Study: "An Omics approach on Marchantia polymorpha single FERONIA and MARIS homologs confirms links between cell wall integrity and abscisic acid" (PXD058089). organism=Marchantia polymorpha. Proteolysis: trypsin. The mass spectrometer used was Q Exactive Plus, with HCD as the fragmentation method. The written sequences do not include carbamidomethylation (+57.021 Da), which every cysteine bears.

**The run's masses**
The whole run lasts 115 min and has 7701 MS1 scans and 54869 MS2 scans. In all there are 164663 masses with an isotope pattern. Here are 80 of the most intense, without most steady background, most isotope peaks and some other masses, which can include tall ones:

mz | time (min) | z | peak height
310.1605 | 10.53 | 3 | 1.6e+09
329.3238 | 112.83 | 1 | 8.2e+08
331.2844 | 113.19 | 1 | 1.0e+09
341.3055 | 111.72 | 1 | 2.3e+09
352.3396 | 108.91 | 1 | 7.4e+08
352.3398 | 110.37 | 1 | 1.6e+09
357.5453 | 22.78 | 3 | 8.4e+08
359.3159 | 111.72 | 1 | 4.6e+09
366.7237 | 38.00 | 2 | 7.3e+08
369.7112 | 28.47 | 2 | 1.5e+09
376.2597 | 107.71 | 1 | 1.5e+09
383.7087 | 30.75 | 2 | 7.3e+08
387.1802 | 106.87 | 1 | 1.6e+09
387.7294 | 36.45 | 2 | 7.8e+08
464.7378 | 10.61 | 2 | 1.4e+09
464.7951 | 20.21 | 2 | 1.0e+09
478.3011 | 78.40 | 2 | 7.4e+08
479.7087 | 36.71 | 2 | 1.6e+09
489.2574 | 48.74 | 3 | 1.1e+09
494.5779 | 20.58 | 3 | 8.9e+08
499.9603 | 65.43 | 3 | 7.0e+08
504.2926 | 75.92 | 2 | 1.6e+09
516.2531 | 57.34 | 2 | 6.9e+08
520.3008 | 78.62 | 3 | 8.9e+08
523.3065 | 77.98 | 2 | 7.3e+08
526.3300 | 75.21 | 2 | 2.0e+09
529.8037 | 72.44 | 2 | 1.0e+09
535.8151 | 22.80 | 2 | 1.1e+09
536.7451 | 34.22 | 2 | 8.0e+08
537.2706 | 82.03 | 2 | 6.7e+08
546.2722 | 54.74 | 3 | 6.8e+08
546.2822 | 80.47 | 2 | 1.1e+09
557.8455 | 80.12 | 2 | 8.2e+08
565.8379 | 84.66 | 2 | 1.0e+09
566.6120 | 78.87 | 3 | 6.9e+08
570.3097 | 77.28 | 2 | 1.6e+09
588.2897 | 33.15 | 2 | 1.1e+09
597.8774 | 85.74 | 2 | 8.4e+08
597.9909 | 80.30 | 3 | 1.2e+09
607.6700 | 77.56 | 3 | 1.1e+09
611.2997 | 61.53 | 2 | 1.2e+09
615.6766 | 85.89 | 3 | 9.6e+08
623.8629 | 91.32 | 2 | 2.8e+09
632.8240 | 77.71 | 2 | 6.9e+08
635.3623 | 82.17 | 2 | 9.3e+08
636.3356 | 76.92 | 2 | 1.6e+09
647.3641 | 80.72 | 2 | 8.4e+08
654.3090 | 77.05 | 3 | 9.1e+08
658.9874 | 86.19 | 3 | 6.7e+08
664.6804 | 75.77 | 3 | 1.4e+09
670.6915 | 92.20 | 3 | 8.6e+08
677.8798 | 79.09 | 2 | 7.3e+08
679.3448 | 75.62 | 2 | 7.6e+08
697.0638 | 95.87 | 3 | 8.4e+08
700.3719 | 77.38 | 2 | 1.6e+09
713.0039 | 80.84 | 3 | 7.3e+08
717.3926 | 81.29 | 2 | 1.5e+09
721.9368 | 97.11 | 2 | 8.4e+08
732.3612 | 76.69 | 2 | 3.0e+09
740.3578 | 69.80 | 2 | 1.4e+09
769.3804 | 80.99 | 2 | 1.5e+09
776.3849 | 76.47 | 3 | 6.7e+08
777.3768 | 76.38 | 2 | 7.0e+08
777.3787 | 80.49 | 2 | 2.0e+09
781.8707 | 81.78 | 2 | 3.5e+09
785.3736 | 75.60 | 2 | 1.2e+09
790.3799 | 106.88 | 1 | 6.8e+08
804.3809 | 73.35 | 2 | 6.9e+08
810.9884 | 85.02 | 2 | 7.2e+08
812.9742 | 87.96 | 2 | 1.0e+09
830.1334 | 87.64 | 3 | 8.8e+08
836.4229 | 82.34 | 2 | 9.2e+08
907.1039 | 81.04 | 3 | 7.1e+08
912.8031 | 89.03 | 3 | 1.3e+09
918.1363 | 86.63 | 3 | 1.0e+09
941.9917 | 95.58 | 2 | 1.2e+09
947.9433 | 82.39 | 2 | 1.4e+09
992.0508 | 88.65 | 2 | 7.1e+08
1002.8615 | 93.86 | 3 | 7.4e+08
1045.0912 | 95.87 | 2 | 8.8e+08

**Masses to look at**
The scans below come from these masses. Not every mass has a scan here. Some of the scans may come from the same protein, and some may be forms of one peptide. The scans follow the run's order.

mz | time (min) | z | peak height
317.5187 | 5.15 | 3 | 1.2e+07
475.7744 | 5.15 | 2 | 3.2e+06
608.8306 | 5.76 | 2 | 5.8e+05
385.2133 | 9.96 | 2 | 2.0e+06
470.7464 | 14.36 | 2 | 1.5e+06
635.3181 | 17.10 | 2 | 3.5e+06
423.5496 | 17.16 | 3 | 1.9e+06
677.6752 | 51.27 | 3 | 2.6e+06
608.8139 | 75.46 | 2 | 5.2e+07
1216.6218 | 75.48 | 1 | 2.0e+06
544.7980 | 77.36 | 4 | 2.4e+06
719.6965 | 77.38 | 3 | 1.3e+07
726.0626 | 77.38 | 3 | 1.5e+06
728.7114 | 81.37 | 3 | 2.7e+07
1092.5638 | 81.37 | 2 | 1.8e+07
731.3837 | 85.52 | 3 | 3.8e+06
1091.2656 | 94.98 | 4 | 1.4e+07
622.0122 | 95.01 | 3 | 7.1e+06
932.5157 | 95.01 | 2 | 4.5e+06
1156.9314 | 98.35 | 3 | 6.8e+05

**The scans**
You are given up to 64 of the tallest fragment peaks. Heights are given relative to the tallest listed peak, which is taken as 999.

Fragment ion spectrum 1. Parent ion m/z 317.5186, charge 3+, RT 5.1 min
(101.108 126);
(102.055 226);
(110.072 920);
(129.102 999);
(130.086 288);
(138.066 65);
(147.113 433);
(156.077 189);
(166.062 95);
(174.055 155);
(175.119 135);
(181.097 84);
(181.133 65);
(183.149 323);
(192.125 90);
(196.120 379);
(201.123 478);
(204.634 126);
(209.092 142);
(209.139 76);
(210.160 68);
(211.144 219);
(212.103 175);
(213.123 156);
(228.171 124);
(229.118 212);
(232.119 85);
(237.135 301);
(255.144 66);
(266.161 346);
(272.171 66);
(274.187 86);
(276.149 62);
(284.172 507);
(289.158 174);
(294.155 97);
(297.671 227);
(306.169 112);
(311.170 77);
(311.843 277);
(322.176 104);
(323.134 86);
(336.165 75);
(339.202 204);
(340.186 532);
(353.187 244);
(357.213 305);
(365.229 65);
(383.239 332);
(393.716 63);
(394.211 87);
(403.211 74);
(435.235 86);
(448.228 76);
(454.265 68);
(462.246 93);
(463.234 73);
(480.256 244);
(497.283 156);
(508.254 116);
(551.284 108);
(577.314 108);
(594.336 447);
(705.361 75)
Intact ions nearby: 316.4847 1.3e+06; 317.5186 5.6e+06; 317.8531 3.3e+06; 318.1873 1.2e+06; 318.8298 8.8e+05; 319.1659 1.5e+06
Leading candidate: KVEPNVHK, 99%
Source protein: STI1 domain-containing protein (AXG93_3426s1030, A0A176VC37)
Identified fragments:
147.11,y1
284.17,y2
383.24,y3
192.13,y3²⁺
497.28,y4
594.34,y5
297.67,y5²⁺
228.17,b2
357.21,b3
454.27,b4
129.10,y1-H2O
130.09,y1-NH3
266.16,y2-H2O
365.23,y3-H2O
480.26,y4-NH3
577.31,y5-NH3
289.16,y5-NH3²⁺
705.36,y6-H2O
353.19,y6-H2O²⁺
403.21,y7-NH3²⁺
210.16,b2-H2O
211.14,b2-NH3
339.20,b3-H2O
340.19,b3-NH3
551.28,b5-NH3
393.72,b7-H2O²⁺
394.21,b7-NH3²⁺
101.11,a1
311.84,precursor-NH3³⁺
201.12,int(VE-CO)
209.14,int(VH-CO)
212.10,int(PN)
229.12,int(VE)
237.14,int(VH)
311.17,int(PNV)
448.23,int(PNVH)
102.06,E immonium
110.07,H immonium

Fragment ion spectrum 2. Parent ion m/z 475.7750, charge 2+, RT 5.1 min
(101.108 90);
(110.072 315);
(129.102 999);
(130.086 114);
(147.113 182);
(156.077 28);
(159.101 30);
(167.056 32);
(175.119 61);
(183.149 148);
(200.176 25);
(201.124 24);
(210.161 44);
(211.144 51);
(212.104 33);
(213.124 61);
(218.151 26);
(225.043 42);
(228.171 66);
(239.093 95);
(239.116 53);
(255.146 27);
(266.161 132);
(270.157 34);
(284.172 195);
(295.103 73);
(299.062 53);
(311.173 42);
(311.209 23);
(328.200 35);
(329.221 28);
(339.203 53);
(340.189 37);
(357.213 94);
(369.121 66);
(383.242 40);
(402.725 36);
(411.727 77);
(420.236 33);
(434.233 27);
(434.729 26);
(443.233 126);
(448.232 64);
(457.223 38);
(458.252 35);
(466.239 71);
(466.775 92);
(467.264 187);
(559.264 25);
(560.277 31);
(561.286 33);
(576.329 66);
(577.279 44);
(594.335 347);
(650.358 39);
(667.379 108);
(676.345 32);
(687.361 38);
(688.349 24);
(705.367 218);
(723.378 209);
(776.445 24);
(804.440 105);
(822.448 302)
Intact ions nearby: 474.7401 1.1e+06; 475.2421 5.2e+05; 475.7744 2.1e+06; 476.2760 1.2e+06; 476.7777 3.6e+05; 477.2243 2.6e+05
The same neutral mass as scan 1, at another charge and at about the same time. Recurring here: that scan's b2, b3, y1, y2, y3 and y5.
Leading candidate: KVEPNVHK, 99%
Source protein: STI1 domain-containing protein (AXG93_3426s1030, A0A176VC37)
Identified fragments:
147.11,y1
284.17,y2
383.24,y3
594.34,y5
723.38,y6
822.45,y7
411.73,y7²⁺
228.17,b2
357.21,b3
667.38,b6
804.44,b7
402.73,b7²⁺
129.10,y1-H2O
130.09,y1-NH3
266.16,y2-H2O
705.37,y6-H2O
210.16,b2-H2O
211.14,b2-NH3
339.20,b3-H2O
340.19,b3-NH3
101.11,a1
200.18,a2
329.22,a3
776.45,a7
466.78,precursor-H2O²⁺
467.26,precursor-NH3²⁺
212.10,int(PN)
311.17,int(PNV)
448.23,int(PNVH)
110.07,H immonium

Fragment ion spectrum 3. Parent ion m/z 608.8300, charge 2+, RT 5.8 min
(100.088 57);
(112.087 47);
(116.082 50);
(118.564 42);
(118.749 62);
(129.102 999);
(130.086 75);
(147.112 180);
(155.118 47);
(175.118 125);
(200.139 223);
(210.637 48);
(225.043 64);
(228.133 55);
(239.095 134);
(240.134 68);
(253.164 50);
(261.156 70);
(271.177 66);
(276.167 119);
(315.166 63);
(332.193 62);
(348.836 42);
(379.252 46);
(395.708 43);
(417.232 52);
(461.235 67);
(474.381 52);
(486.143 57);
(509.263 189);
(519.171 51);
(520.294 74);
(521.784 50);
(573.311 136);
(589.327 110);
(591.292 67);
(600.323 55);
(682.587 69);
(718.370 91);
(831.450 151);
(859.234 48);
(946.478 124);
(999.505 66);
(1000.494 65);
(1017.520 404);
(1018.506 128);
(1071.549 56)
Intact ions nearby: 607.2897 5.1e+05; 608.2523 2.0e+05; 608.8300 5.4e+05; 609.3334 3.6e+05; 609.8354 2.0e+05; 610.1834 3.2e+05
Leading candidate: AKADLEKENAK, 99%
Source protein: Tudor domain-containing protein (Mp_3g13850, A0AAF6B0I9)
Identified fragments:
147.11,y1
332.19,y3
461.24,y4
589.33,y5
718.37,y6
831.45,y7
946.48,y8
1017.52,y9
509.26,y9²⁺
573.31,y10²⁺
200.14,b2
271.18,b3
999.51,b9
129.10,y1-H2O
130.09,y1-NH3
315.17,y3-NH3
1000.49,y9-NH3
253.16,b3-H2O
600.32,precursor-NH3²⁺

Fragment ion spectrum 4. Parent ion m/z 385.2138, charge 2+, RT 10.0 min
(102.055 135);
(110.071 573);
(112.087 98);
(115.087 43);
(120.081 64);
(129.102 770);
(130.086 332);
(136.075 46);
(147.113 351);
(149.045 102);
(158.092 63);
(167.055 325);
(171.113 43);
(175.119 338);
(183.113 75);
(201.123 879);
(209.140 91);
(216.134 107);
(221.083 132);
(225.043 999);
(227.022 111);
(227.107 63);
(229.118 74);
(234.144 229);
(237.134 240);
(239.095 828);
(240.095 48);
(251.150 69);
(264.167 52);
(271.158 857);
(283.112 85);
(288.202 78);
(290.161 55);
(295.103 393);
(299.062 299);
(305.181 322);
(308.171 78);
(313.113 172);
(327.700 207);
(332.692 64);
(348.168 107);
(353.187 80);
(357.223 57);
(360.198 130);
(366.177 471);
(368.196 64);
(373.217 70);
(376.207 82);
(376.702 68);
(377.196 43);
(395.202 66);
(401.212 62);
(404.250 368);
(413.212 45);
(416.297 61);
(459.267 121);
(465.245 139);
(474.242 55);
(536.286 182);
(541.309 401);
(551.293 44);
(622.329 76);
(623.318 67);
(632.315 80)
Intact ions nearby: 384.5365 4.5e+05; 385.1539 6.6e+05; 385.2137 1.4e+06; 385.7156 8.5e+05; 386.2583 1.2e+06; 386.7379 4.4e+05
Leading candidate: DLHVASK, 99%
Source protein: STI1 domain-containing protein (AXG93_3426s1030, A0A176VC37)
Identified fragments:
147.11,y1
234.14,y2
305.18,y3
404.25,y4
541.31,y5
271.16,y5²⁺
327.70,y6²⁺
229.12,b2
366.18,b3
465.25,b4
536.29,b5
623.32,b6
129.10,y1-H2O
130.09,y1-NH3
216.13,y2-H2O
348.17,b3-H2O
201.12,a2
376.21,precursor-H2O²⁺
376.70,precursor-NH3²⁺
171.11,int(VA)
209.14,int(HV-CO)
237.13,int(HV)
251.15,int(LH)
308.17,int(HVA)
395.20,int(HVAS)
110.07,H immonium

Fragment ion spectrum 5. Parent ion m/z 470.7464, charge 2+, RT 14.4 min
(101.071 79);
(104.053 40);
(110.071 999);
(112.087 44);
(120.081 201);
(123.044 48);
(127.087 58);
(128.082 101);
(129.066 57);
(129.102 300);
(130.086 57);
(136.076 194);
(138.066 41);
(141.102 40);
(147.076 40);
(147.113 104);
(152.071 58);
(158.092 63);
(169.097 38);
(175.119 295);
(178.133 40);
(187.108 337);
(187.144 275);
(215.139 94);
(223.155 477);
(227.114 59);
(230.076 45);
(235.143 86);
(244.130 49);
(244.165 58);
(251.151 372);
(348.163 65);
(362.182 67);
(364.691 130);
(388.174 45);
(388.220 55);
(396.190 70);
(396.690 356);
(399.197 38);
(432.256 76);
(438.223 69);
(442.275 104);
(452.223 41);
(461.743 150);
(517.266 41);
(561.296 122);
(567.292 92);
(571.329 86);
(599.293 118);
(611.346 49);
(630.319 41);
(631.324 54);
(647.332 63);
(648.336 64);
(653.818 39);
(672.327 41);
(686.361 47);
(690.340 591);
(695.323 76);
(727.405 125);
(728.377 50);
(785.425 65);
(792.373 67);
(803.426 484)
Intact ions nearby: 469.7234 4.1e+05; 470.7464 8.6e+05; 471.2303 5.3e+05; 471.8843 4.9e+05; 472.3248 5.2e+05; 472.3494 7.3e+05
Leading candidate: HLEEASVR, 90%
Source protein: Protein kinase domain-containing protein (AXG93_4193s1150, A0A176W5I3)
Identified fragments:
175.12,y1
432.26,y4
561.30,y5
690.34,y6
803.43,y7
251.15,b2
158.09,y1-NH3
672.33,y6-H2O
362.18,b3-H2O
223.16,a2
461.74,precursor-H2O²⁺
169.10,int(SV-H2O)
187.11,int(SV)
110.07,H immonium
112.09,R-NH3 immonium

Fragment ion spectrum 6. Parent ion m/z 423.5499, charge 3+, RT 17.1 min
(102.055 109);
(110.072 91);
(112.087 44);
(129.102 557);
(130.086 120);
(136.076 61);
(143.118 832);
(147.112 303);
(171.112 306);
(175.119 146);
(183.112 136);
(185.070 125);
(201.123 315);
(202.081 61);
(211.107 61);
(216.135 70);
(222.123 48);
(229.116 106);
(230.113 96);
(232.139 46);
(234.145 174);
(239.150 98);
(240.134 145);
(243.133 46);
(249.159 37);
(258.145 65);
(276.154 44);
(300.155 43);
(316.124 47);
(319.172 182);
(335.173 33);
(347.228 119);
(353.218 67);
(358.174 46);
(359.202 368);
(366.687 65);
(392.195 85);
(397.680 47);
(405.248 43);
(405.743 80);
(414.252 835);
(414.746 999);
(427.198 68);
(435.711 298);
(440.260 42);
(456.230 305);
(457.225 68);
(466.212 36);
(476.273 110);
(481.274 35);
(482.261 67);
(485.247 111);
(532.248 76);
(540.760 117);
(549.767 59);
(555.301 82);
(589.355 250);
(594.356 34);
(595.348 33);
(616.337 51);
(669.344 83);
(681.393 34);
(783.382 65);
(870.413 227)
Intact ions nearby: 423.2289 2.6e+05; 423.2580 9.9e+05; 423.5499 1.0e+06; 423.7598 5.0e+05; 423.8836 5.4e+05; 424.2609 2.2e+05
Leading candidate: AVEVSNNVHSGR, 99%
Source protein: Protein kinase domain-containing protein (AXG93_4193s1150, A0A176W5I3)
Identified fragments:
175.12,y1
232.14,y2
319.17,y3
456.23,y4
555.30,y5
669.34,y6
335.17,y6²⁺
783.38,y7
392.20,y7²⁺
870.41,y8
435.71,y8²⁺
485.25,y9²⁺
549.77,y10²⁺
171.11,b2
300.16,b3
427.20,y8-NH3²⁺
540.76,y10-H2O²⁺
143.12,a2
316.12,int(SNN)
102.06,E immonium
110.07,H immonium
112.09,R-NH3 immonium

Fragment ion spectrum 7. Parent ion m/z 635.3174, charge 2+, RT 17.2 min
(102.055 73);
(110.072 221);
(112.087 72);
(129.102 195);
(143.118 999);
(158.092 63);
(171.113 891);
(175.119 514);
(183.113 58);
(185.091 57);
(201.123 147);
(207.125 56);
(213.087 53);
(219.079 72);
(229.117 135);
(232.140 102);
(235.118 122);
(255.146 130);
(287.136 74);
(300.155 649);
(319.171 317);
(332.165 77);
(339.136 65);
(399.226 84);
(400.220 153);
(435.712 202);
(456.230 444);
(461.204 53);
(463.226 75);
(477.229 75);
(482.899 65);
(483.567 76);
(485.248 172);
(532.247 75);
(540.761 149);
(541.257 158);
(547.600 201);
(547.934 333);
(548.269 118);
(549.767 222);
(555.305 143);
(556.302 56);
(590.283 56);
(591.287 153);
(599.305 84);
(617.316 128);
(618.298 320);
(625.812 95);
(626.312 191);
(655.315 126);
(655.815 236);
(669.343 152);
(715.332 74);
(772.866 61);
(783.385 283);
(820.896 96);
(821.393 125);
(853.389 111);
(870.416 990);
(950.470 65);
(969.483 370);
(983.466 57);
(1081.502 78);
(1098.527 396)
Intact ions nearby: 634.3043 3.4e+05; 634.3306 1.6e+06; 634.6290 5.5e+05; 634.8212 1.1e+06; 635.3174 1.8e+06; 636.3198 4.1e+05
Leading candidate: AVEVSNNVHSGR picked at isotope +1, 90%
Source protein: Protein kinase domain-containing protein (AXG93_4193s1150, A0A176W5I3)
Identified fragments:
175.12,y1
232.14,y2
319.17,y3
456.23,y4
555.31,y5
669.34,y6
783.39,y7
870.42,y8
435.71,y8²⁺
969.48,y9
485.25,y9²⁺
1098.53,y10
549.77,y10²⁺
599.31,y11²⁺
171.11,b2
300.16,b3
399.23,b4
950.47,b9
158.09,y1-NH3
853.39,y8-NH3
1081.50,y10-NH3
540.76,y10-H2O²⁺
541.26,y10-NH3²⁺
143.12,a2
625.81,precursor-H2O²⁺
626.31,precursor-NH3²⁺
201.12,int(VE-CO)
229.12,int(VE)
102.06,E immonium
110.07,H immonium
112.09,R-NH3 immonium

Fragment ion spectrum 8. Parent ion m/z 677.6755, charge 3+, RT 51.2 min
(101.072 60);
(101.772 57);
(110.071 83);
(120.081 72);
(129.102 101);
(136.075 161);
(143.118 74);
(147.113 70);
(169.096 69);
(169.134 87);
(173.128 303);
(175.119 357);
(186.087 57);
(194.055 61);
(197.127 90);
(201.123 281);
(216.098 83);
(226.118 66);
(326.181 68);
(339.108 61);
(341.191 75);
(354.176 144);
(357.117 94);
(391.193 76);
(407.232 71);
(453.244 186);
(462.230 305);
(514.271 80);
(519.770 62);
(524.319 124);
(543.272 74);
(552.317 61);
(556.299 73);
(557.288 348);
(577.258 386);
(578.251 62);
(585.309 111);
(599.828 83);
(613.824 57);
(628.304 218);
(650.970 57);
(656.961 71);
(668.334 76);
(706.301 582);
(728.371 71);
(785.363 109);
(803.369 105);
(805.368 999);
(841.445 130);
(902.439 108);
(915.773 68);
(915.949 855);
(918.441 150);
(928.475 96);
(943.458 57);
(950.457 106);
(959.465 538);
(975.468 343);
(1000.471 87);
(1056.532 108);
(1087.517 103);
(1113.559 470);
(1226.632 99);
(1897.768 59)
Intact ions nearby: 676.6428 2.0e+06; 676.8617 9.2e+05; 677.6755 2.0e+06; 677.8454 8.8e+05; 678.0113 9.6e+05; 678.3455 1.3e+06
Leading candidate: LSGGSRPSVSQGIVEDASER, 99%
Source protein: Protein kinase domain-containing protein (AXG93_4193s1150, A0A176W5I3)
Identified fragments:
175.12,y1
391.19,y3
462.23,y4
577.26,y5
706.30,y6
805.37,y7
918.44,y8
975.47,y9
915.95,y18²⁺
959.47,y19²⁺
201.12,b2
841.45,b9
928.48,b10
1056.53,b11
1113.56,b12
557.29,b12²⁺
1226.63,b13
613.82,b13²⁺
543.27,y10-H2O²⁺
950.46,y19-H2O²⁺
519.77,b11-H2O²⁺
173.13,a2
186.09,int(QG)
216.10,int(SQ)
341.19,int(SRP)
101.07,Q immonium

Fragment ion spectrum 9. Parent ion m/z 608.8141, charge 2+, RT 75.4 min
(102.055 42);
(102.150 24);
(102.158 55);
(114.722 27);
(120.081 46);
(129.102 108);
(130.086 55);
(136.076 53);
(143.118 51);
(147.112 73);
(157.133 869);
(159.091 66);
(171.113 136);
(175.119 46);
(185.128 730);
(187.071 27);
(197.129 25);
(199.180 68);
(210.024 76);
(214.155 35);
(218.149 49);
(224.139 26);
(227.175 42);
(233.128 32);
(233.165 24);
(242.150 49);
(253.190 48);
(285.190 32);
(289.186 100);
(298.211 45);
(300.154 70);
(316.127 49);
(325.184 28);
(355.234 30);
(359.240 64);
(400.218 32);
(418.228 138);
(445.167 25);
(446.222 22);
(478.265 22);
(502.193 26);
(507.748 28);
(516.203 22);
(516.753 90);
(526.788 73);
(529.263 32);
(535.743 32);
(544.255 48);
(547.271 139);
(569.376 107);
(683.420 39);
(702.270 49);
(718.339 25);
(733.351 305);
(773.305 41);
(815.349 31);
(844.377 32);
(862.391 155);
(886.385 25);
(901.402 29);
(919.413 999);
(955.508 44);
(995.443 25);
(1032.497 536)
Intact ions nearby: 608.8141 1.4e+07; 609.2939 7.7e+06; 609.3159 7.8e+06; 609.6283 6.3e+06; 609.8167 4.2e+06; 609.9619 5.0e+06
Leading candidate: ALLGEWEEAAK, 99%
Source protein: STI1 domain-containing protein (AXG93_3426s1030, A0A176VC37)
Identified fragments:
147.11,y1
218.15,y2
289.19,y3
418.23,y4
547.27,y5
733.35,y6
862.39,y7
919.41,y8
1032.50,y9
516.75,y9²⁺
185.13,b2
298.21,b3
355.23,b4
129.10,y1-H2O
130.09,y1-NH3
400.22,y4-H2O
529.26,y5-H2O
844.38,y7-H2O
901.40,y8-H2O
507.75,y9-H2O²⁺
157.13,a2
143.12,int(LG-CO)
171.11,int(LG)
187.07,int(GE)
199.18,int(LL-CO)
227.18,int(LL)
300.15,int(LGE)
316.13,int(EW)
445.17,int(EWE)
502.19,int(GEWE)
102.06,E immonium
159.09,W immonium

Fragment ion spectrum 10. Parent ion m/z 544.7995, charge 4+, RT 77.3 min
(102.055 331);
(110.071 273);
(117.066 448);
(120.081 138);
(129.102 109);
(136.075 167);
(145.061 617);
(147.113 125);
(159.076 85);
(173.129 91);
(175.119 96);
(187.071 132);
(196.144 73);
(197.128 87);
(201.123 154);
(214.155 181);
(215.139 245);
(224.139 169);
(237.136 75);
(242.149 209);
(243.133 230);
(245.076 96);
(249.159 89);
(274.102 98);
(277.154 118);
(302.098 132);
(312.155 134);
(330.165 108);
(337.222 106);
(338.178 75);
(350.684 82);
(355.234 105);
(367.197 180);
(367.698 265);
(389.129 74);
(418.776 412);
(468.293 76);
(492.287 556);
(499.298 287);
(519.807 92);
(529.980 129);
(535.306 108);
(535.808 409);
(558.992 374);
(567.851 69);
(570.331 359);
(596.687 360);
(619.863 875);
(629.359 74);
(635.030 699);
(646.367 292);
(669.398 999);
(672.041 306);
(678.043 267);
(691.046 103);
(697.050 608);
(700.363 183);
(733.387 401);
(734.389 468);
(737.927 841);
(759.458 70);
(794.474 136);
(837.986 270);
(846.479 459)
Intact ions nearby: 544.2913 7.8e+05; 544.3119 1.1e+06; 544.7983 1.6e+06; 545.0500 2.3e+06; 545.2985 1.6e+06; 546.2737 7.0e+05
Leading candidate: SGEDLSLHVVTSDVIRPVPR, 99%
Source protein: Protein kinase domain-containing protein (AXG93_4193s1150, A0A176W5I3)
Identified fragments:
175.12,y1
468.29,y4
418.78,y7²⁺
519.81,y9²⁺
570.33,y10²⁺
619.86,y11²⁺
669.40,y12²⁺
737.93,y13²⁺
492.29,y13³⁺
794.47,y14²⁺
529.98,y14³⁺
837.99,y15²⁺
558.99,y15³⁺
596.69,y16³⁺
635.03,y17³⁺
678.04,y18³⁺
697.05,y19³⁺
145.06,b2
274.10,b3
389.13,b4
117.07,a2
159.08,int(GE-CO)
173.13,int(LS-CO)
187.07,int(GE)
197.13,int(PV)
201.12,int(LS)
237.14,int(HV)
245.08,int(ED)
302.10,int(GED)
102.06,E immonium
110.07,H immonium

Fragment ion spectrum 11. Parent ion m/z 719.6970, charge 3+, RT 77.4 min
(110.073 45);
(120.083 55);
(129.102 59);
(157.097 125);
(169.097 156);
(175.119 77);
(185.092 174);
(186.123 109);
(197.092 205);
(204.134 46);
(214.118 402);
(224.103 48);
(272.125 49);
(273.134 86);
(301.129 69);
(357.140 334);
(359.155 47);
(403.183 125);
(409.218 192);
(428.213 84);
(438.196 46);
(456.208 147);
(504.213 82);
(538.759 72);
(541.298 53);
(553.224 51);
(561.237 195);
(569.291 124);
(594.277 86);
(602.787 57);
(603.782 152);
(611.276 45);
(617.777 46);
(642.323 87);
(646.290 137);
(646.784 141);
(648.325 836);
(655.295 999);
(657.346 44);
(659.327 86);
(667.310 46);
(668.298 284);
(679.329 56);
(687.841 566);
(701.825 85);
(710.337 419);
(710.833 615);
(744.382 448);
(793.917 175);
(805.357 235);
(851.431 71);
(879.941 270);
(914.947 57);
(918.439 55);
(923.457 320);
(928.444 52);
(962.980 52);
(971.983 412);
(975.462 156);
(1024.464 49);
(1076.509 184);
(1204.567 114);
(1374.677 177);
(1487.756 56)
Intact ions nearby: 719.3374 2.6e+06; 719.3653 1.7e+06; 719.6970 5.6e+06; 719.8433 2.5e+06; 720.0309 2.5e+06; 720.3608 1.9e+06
Leading candidate: VNPSGDVLGLQTGLHGSDFSR picked at isotope +1, 99%
Source protein: Protein kinase domain-containing protein (AXG93_4193s1150, A0A176W5I3)
Identified fragments:
175.12,y1
409.22,y3
611.28,y5
668.30,y6
805.36,y7
403.18,y7²⁺
918.44,y8
975.46,y9
1076.51,y10
538.76,y10²⁺
1204.57,y11
602.79,y11²⁺
659.33,y12²⁺
1374.68,y13
687.84,y13²⁺
1487.76,y14
744.38,y14²⁺
793.92,y15²⁺
851.43,y16²⁺
879.94,y17²⁺
923.46,y18²⁺
971.98,y19²⁺
648.33,y19³⁺
214.12,b2
594.28,y11-NH3²⁺
679.33,y13-NH3²⁺
914.95,y18-NH3²⁺
962.98,y19-H2O²⁺
197.09,b2-NH3
438.20,b5-NH3
553.22,b6-NH3
186.12,a2
157.10,int(PS-CO)
185.09,int(PS)
272.13,int(GDV)
357.14,int(PSGD)
359.16,int(SGDV)
456.21,int(PSGDV)
569.29,int(PSGDVL)
110.07,H immonium
120.08,F immonium

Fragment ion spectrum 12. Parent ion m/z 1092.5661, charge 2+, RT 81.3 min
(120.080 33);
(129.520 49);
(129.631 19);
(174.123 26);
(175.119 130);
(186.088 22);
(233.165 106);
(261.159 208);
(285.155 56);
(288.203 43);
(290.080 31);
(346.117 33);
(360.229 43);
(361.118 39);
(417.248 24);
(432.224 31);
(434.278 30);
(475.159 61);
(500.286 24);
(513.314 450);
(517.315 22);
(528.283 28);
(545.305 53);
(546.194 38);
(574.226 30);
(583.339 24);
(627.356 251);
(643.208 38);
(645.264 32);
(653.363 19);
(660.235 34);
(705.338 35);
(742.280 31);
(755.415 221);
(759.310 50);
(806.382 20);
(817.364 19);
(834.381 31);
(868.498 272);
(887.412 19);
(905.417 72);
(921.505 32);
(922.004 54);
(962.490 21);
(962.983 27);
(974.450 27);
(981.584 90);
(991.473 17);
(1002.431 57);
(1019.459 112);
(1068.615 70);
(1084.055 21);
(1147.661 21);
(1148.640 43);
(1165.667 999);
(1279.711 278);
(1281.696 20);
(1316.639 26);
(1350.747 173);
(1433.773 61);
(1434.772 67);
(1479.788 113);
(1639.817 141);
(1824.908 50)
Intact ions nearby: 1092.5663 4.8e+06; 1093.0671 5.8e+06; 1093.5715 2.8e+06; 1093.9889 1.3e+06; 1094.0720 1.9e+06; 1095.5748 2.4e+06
Leading candidate: LFVGQCEANPSLLQNPQLR, 99%
Source protein: STI1 domain-containing protein (AXG93_3426s1030, A0A176VC37)
Identified fragments:
175.12,y1
288.20,y2
513.31,y4
627.36,y5
755.42,y6
868.50,y7
981.58,y8
1068.62,y9
1165.67,y10
583.34,y10²⁺
1279.71,y11
1350.75,y12
1479.79,y13
1639.82,y14
1824.91,y16
962.49,y17²⁺
261.16,b2
360.23,b3
417.25,b4
545.31,b5
705.34,b6
834.38,b7
905.42,b8
1019.46,b9
1316.64,b12
1147.66,y10-H2O
1148.64,y10-NH3
528.28,b5-NH3
887.41,b8-H2O
1002.43,b9-NH3
233.17,a2
517.32,a5
806.38,a7
1084.06,precursor-NH3²⁺
186.09,int(GQ)
285.16,int(VGQ)
290.08,int(CE)
346.12,int(GQC)
361.12,int(CEA)
432.22,int(FVGQ)
475.16,int(GQCE)
653.36,int(PSLLQN)
120.08,F immonium
962.98,y17²⁺ M+1

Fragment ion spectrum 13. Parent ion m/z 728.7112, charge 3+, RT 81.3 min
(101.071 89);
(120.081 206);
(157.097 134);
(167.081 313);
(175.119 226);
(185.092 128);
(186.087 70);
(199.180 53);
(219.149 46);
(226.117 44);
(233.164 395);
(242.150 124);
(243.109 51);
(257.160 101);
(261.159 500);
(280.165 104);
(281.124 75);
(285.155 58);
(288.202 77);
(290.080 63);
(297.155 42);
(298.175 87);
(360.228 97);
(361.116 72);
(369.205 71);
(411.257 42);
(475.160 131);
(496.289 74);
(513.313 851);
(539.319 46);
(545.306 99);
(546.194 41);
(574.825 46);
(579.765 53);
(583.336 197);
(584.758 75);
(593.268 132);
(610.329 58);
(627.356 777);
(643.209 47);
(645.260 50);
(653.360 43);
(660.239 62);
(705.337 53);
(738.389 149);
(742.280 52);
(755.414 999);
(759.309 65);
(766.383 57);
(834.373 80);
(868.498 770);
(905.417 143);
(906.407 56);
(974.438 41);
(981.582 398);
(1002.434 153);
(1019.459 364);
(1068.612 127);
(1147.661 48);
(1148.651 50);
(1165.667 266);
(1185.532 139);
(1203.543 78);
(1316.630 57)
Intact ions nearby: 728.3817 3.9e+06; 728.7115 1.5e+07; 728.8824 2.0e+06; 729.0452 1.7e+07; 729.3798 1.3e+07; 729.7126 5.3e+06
Same neutral mass as scan 12, at another charge and at about the same time. Shared peaks include scan 12's y4, y5, y6, y7, y8, y9, y10 and y10²⁺.
Leading candidate: LFVGQCEANPSLLQNPQLR, 99%
Source protein: STI1 domain-containing protein (AXG93_3426s1030, A0A176VC37)
Identified fragments:
175.12,y1
288.20,y2
513.31,y4
257.16,y4²⁺
627.36,y5
755.41,y6
868.50,y7
981.58,y8
1068.61,y9
1165.67,y10
583.34,y10²⁺
261.16,b2
360.23,b3
545.31,b5
705.34,b6
834.37,b7
905.42,b8
1019.46,b9
1203.54,b11
1316.63,b12
496.29,y4-NH3
610.33,y5-NH3
738.39,y6-NH3
1147.66,y10-H2O
574.83,y10-NH3²⁺
1002.43,b9-NH3
1185.53,b11-H2O
233.16,a2
157.10,int(VG)
167.08,int(PS-H2O)
185.09,int(PS)
186.09,int(GQ)
226.12,int(PQ)
242.15,int(LQ)
243.11,int(QN)
280.17,int(PSL-H2O)
285.16,int(VGQ)
290.08,int(CE)
298.18,int(PSL)
361.12,int(CEA)
411.26,int(PSLL)
475.16,int(GQCE)
539.32,int(PSLLQ)
653.36,int(PSLLQN)
101.07,Q immonium
120.08,F immonium

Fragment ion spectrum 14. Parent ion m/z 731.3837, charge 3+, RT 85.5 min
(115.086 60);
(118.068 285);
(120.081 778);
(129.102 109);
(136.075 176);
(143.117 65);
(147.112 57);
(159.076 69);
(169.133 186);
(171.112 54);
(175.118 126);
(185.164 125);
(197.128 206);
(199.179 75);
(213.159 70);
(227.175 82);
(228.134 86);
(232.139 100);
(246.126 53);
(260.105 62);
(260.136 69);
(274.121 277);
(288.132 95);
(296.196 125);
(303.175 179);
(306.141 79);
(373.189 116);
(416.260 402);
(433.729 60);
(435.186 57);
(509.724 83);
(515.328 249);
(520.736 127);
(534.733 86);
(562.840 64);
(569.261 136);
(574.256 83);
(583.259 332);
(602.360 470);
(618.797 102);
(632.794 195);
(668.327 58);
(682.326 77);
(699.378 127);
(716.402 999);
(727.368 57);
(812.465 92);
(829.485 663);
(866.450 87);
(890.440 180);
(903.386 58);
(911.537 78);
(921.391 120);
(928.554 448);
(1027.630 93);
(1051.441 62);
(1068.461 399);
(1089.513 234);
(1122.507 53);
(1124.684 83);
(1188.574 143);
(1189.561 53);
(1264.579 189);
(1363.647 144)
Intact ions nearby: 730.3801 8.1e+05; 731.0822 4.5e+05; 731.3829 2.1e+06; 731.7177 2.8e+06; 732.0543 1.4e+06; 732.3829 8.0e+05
Leading candidate: TGFEENKDFPVVINSVIAGR, 99%
Source protein: Protein kinase domain-containing protein (AXG93_4193s1150, A0A176W5I3)
Identified fragments:
175.12,y1
232.14,y2
303.18,y3
416.26,y4
515.33,y5
602.36,y6
716.40,y7
829.49,y8
928.55,y9
1027.63,y10
1124.68,y11
562.84,y11²⁺
159.08,b2
306.14,b3
435.19,b4
921.39,b8
1068.46,b9
534.73,b9²⁺
583.26,b10²⁺
1264.58,b11
632.79,b11²⁺
1363.65,b12
682.33,b12²⁺
699.38,y7-NH3
812.47,y8-NH3
288.13,b3-H2O
903.39,b8-H2O
1051.44,b9-NH3
574.26,b10-H2O²⁺
169.13,int(PV-CO)
185.16,int(VI-CO)
197.13,int(PV)
213.16,int(VI)
228.13,int(IN)
296.20,int(PVV)
120.08,F immonium

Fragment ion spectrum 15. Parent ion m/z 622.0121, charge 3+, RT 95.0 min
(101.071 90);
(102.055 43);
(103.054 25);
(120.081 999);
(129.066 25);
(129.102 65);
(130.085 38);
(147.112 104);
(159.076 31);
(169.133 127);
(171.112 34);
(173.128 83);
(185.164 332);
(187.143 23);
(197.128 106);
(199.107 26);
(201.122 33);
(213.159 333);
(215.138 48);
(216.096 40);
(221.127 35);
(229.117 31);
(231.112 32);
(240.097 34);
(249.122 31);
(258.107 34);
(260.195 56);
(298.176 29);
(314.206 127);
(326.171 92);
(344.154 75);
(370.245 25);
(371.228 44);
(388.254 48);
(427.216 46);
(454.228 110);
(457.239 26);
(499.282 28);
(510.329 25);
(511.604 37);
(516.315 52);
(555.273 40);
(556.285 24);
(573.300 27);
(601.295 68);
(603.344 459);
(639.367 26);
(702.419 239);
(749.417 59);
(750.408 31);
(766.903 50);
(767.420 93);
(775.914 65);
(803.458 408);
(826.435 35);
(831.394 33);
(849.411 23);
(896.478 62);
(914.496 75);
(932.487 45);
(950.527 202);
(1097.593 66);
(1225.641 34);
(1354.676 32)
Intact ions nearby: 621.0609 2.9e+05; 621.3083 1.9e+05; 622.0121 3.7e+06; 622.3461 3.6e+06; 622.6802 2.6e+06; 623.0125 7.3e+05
Leading candidate: VLTPVEQFFTVSQQLK, 99%
Source protein: Transcriptional regulatory protein (AXG93_3233s1150, A0A176WE17)
Identified fragments:
147.11,y1
260.20,y2
388.25,y3
516.32,y4
603.34,y5
702.42,y6
803.46,y7
950.53,y8
1097.59,y9
1225.64,y10
775.91,y13²⁺
826.44,y14²⁺
213.16,b2
314.21,b3
510.33,b5
639.37,b6
767.42,b7
914.50,b8
129.10,y1-H2O
130.09,y1-NH3
370.25,y3-H2O
371.23,y3-NH3
499.28,y4-NH3
766.90,y13-H2O²⁺
749.42,b7-H2O
750.41,b7-NH3
896.48,b8-H2O
185.16,a2
169.13,int(PV-CO)
171.11,int(TP-CO)
173.13,int(TV-CO)
187.14,int(LT-CO)
197.13,int(PV)
199.11,int(TP)
201.12,int(TV)
215.14,int(LT)
216.10,int(SQ)
221.13,int(FT-CO)
229.12,int(VE)
231.11,int(FT-H2O)
240.10,int(EQ-H2O)
249.12,int(FT)
258.11,int(EQ)
298.18,int(TPV)
326.17,int(PVE)
344.15,int(SQQ)
427.22,int(TPVE)
454.23,int(PVEQ)
457.24,int(SQQL)
601.30,int(PVEQF)
101.07,Q immonium
102.06,E immonium
120.08,F immonium

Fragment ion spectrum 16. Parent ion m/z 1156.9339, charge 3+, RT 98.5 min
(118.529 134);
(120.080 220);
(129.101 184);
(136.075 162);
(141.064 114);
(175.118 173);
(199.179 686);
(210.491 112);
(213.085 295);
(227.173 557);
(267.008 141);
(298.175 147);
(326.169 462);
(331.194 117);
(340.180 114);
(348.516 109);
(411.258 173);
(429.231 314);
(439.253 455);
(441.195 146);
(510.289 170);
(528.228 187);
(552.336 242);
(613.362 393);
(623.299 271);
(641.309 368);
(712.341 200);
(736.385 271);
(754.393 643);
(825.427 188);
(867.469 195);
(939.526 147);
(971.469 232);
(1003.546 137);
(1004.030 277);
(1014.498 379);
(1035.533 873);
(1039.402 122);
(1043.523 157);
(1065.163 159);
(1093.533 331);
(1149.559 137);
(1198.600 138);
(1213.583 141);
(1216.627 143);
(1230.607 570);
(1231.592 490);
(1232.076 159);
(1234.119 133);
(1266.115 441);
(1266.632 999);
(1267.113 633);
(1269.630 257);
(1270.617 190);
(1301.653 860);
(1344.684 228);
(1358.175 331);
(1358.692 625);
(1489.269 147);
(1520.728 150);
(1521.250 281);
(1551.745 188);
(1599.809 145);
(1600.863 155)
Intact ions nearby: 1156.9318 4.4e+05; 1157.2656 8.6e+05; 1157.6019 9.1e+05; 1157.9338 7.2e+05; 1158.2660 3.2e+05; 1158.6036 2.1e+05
Leading candidate: ILSDPDLLAAFQDPEIMAALQDVM(ox)KNPANLAK, 90%
Source protein: STI1 domain-containing protein (AXG93_3426s1030, A0A176VC37)
Identified fragments:
613.36,y6
1216.63,y11
1344.68,y12
1035.53,y19²⁺
1230.61,y22²⁺
1266.12,y23²⁺
1301.65,y24²⁺
1358.18,y25²⁺
227.17,b2
429.23,b4
641.31,b6
754.39,b7
867.47,b8
129.10,y1-H2O
1234.12,y23-CH4SO²⁺
623.30,b6-H2O
736.39,b7-H2O
199.18,a2
213.09,int(DP)
326.17,int(PDL)
439.25,int(PDLL)
441.20,int(DPDL)
510.29,int(PDLLA)
120.08,F immonium

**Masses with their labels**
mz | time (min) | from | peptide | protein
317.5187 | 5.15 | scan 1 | KVEPNVHK | STI1 domain-containing protein (A0A176VC37)
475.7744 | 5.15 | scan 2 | KVEPNVHK | STI1 domain-containing protein (A0A176VC37)
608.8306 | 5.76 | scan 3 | AKADLEKENAK | Tudor domain-containing protein (A0AAF6B0I9)
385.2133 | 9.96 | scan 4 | DLHVASK | STI1 domain-containing protein (A0A176VC37)
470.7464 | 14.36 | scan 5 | HLEEASVR | Protein kinase domain-containing protein (A0A176W5I3)
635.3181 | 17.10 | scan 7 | AVEVSNNVHSGR picked at isotope +1 | Protein kinase domain-containing protein (A0A176W5I3)
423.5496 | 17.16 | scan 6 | AVEVSNNVHSGR | Protein kinase domain-containing protein (A0A176W5I3)
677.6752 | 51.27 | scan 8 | LSGGSRPSVSQGIVEDASER | Protein kinase domain-containing protein (A0A176W5I3)
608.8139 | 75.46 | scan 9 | ALLGEWEEAAK | STI1 domain-containing protein (A0A176VC37)
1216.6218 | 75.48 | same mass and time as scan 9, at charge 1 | ALLGEWEEAAK | STI1 domain-containing protein (A0A176VC37)
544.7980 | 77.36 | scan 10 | SGEDLSLHVVTSDVIRPVPR | Protein kinase domain-containing protein (A0A176W5I3)
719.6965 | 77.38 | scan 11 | VNPSGDVLGLQTGLHGSDFSR picked at isotope +1 | Protein kinase domain-containing protein (A0A176W5I3)
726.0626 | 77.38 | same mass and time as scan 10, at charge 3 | SGEDLSLHVVTSDVIRPVPR | Protein kinase domain-containing protein (A0A176W5I3)
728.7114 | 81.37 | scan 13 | LFVGQCEANPSLLQNPQLR | STI1 domain-containing protein (A0A176VC37)
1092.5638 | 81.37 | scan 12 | LFVGQCEANPSLLQNPQLR | STI1 domain-containing protein (A0A176VC37)
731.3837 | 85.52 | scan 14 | TGFEENKDFPVVINSVIAGR | Protein kinase domain-containing protein (A0A176W5I3)
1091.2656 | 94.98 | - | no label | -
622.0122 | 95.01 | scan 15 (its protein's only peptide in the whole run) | VLTPVEQFFTVSQQLK | Transcriptional regulatory protein (A0A176WE17) (rests on one peptide)
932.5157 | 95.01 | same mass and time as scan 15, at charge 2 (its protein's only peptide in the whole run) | VLTPVEQFFTVSQQLK | Transcriptional regulatory protein (A0A176WE17) (rests on one peptide)
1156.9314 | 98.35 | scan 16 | ILSDPDLLAAFQDPEIMAALQDVM(ox)KNPANLAK | STI1 domain-containing protein (A0A176VC37)

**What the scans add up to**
- Scans 1, 2, 4, 9, 12, 13 and 16: 5 peptides of STI1 domain-containing protein (AXG93_3426s1030, A0A176VC37). These scans cover residues 11-29, 269-286, 299-306 and 416-447 of its 476 residues.
- Scans 5, 6, 7, 8, 10, 11 and 14: 6 peptides of Protein kinase domain-containing protein (AXG93_4193s1150, A0A176W5I3). These scans cover residues 153-173, 190-197, 217-236, 436-447, 542-561 and 1059-1078 of its 1463 residues.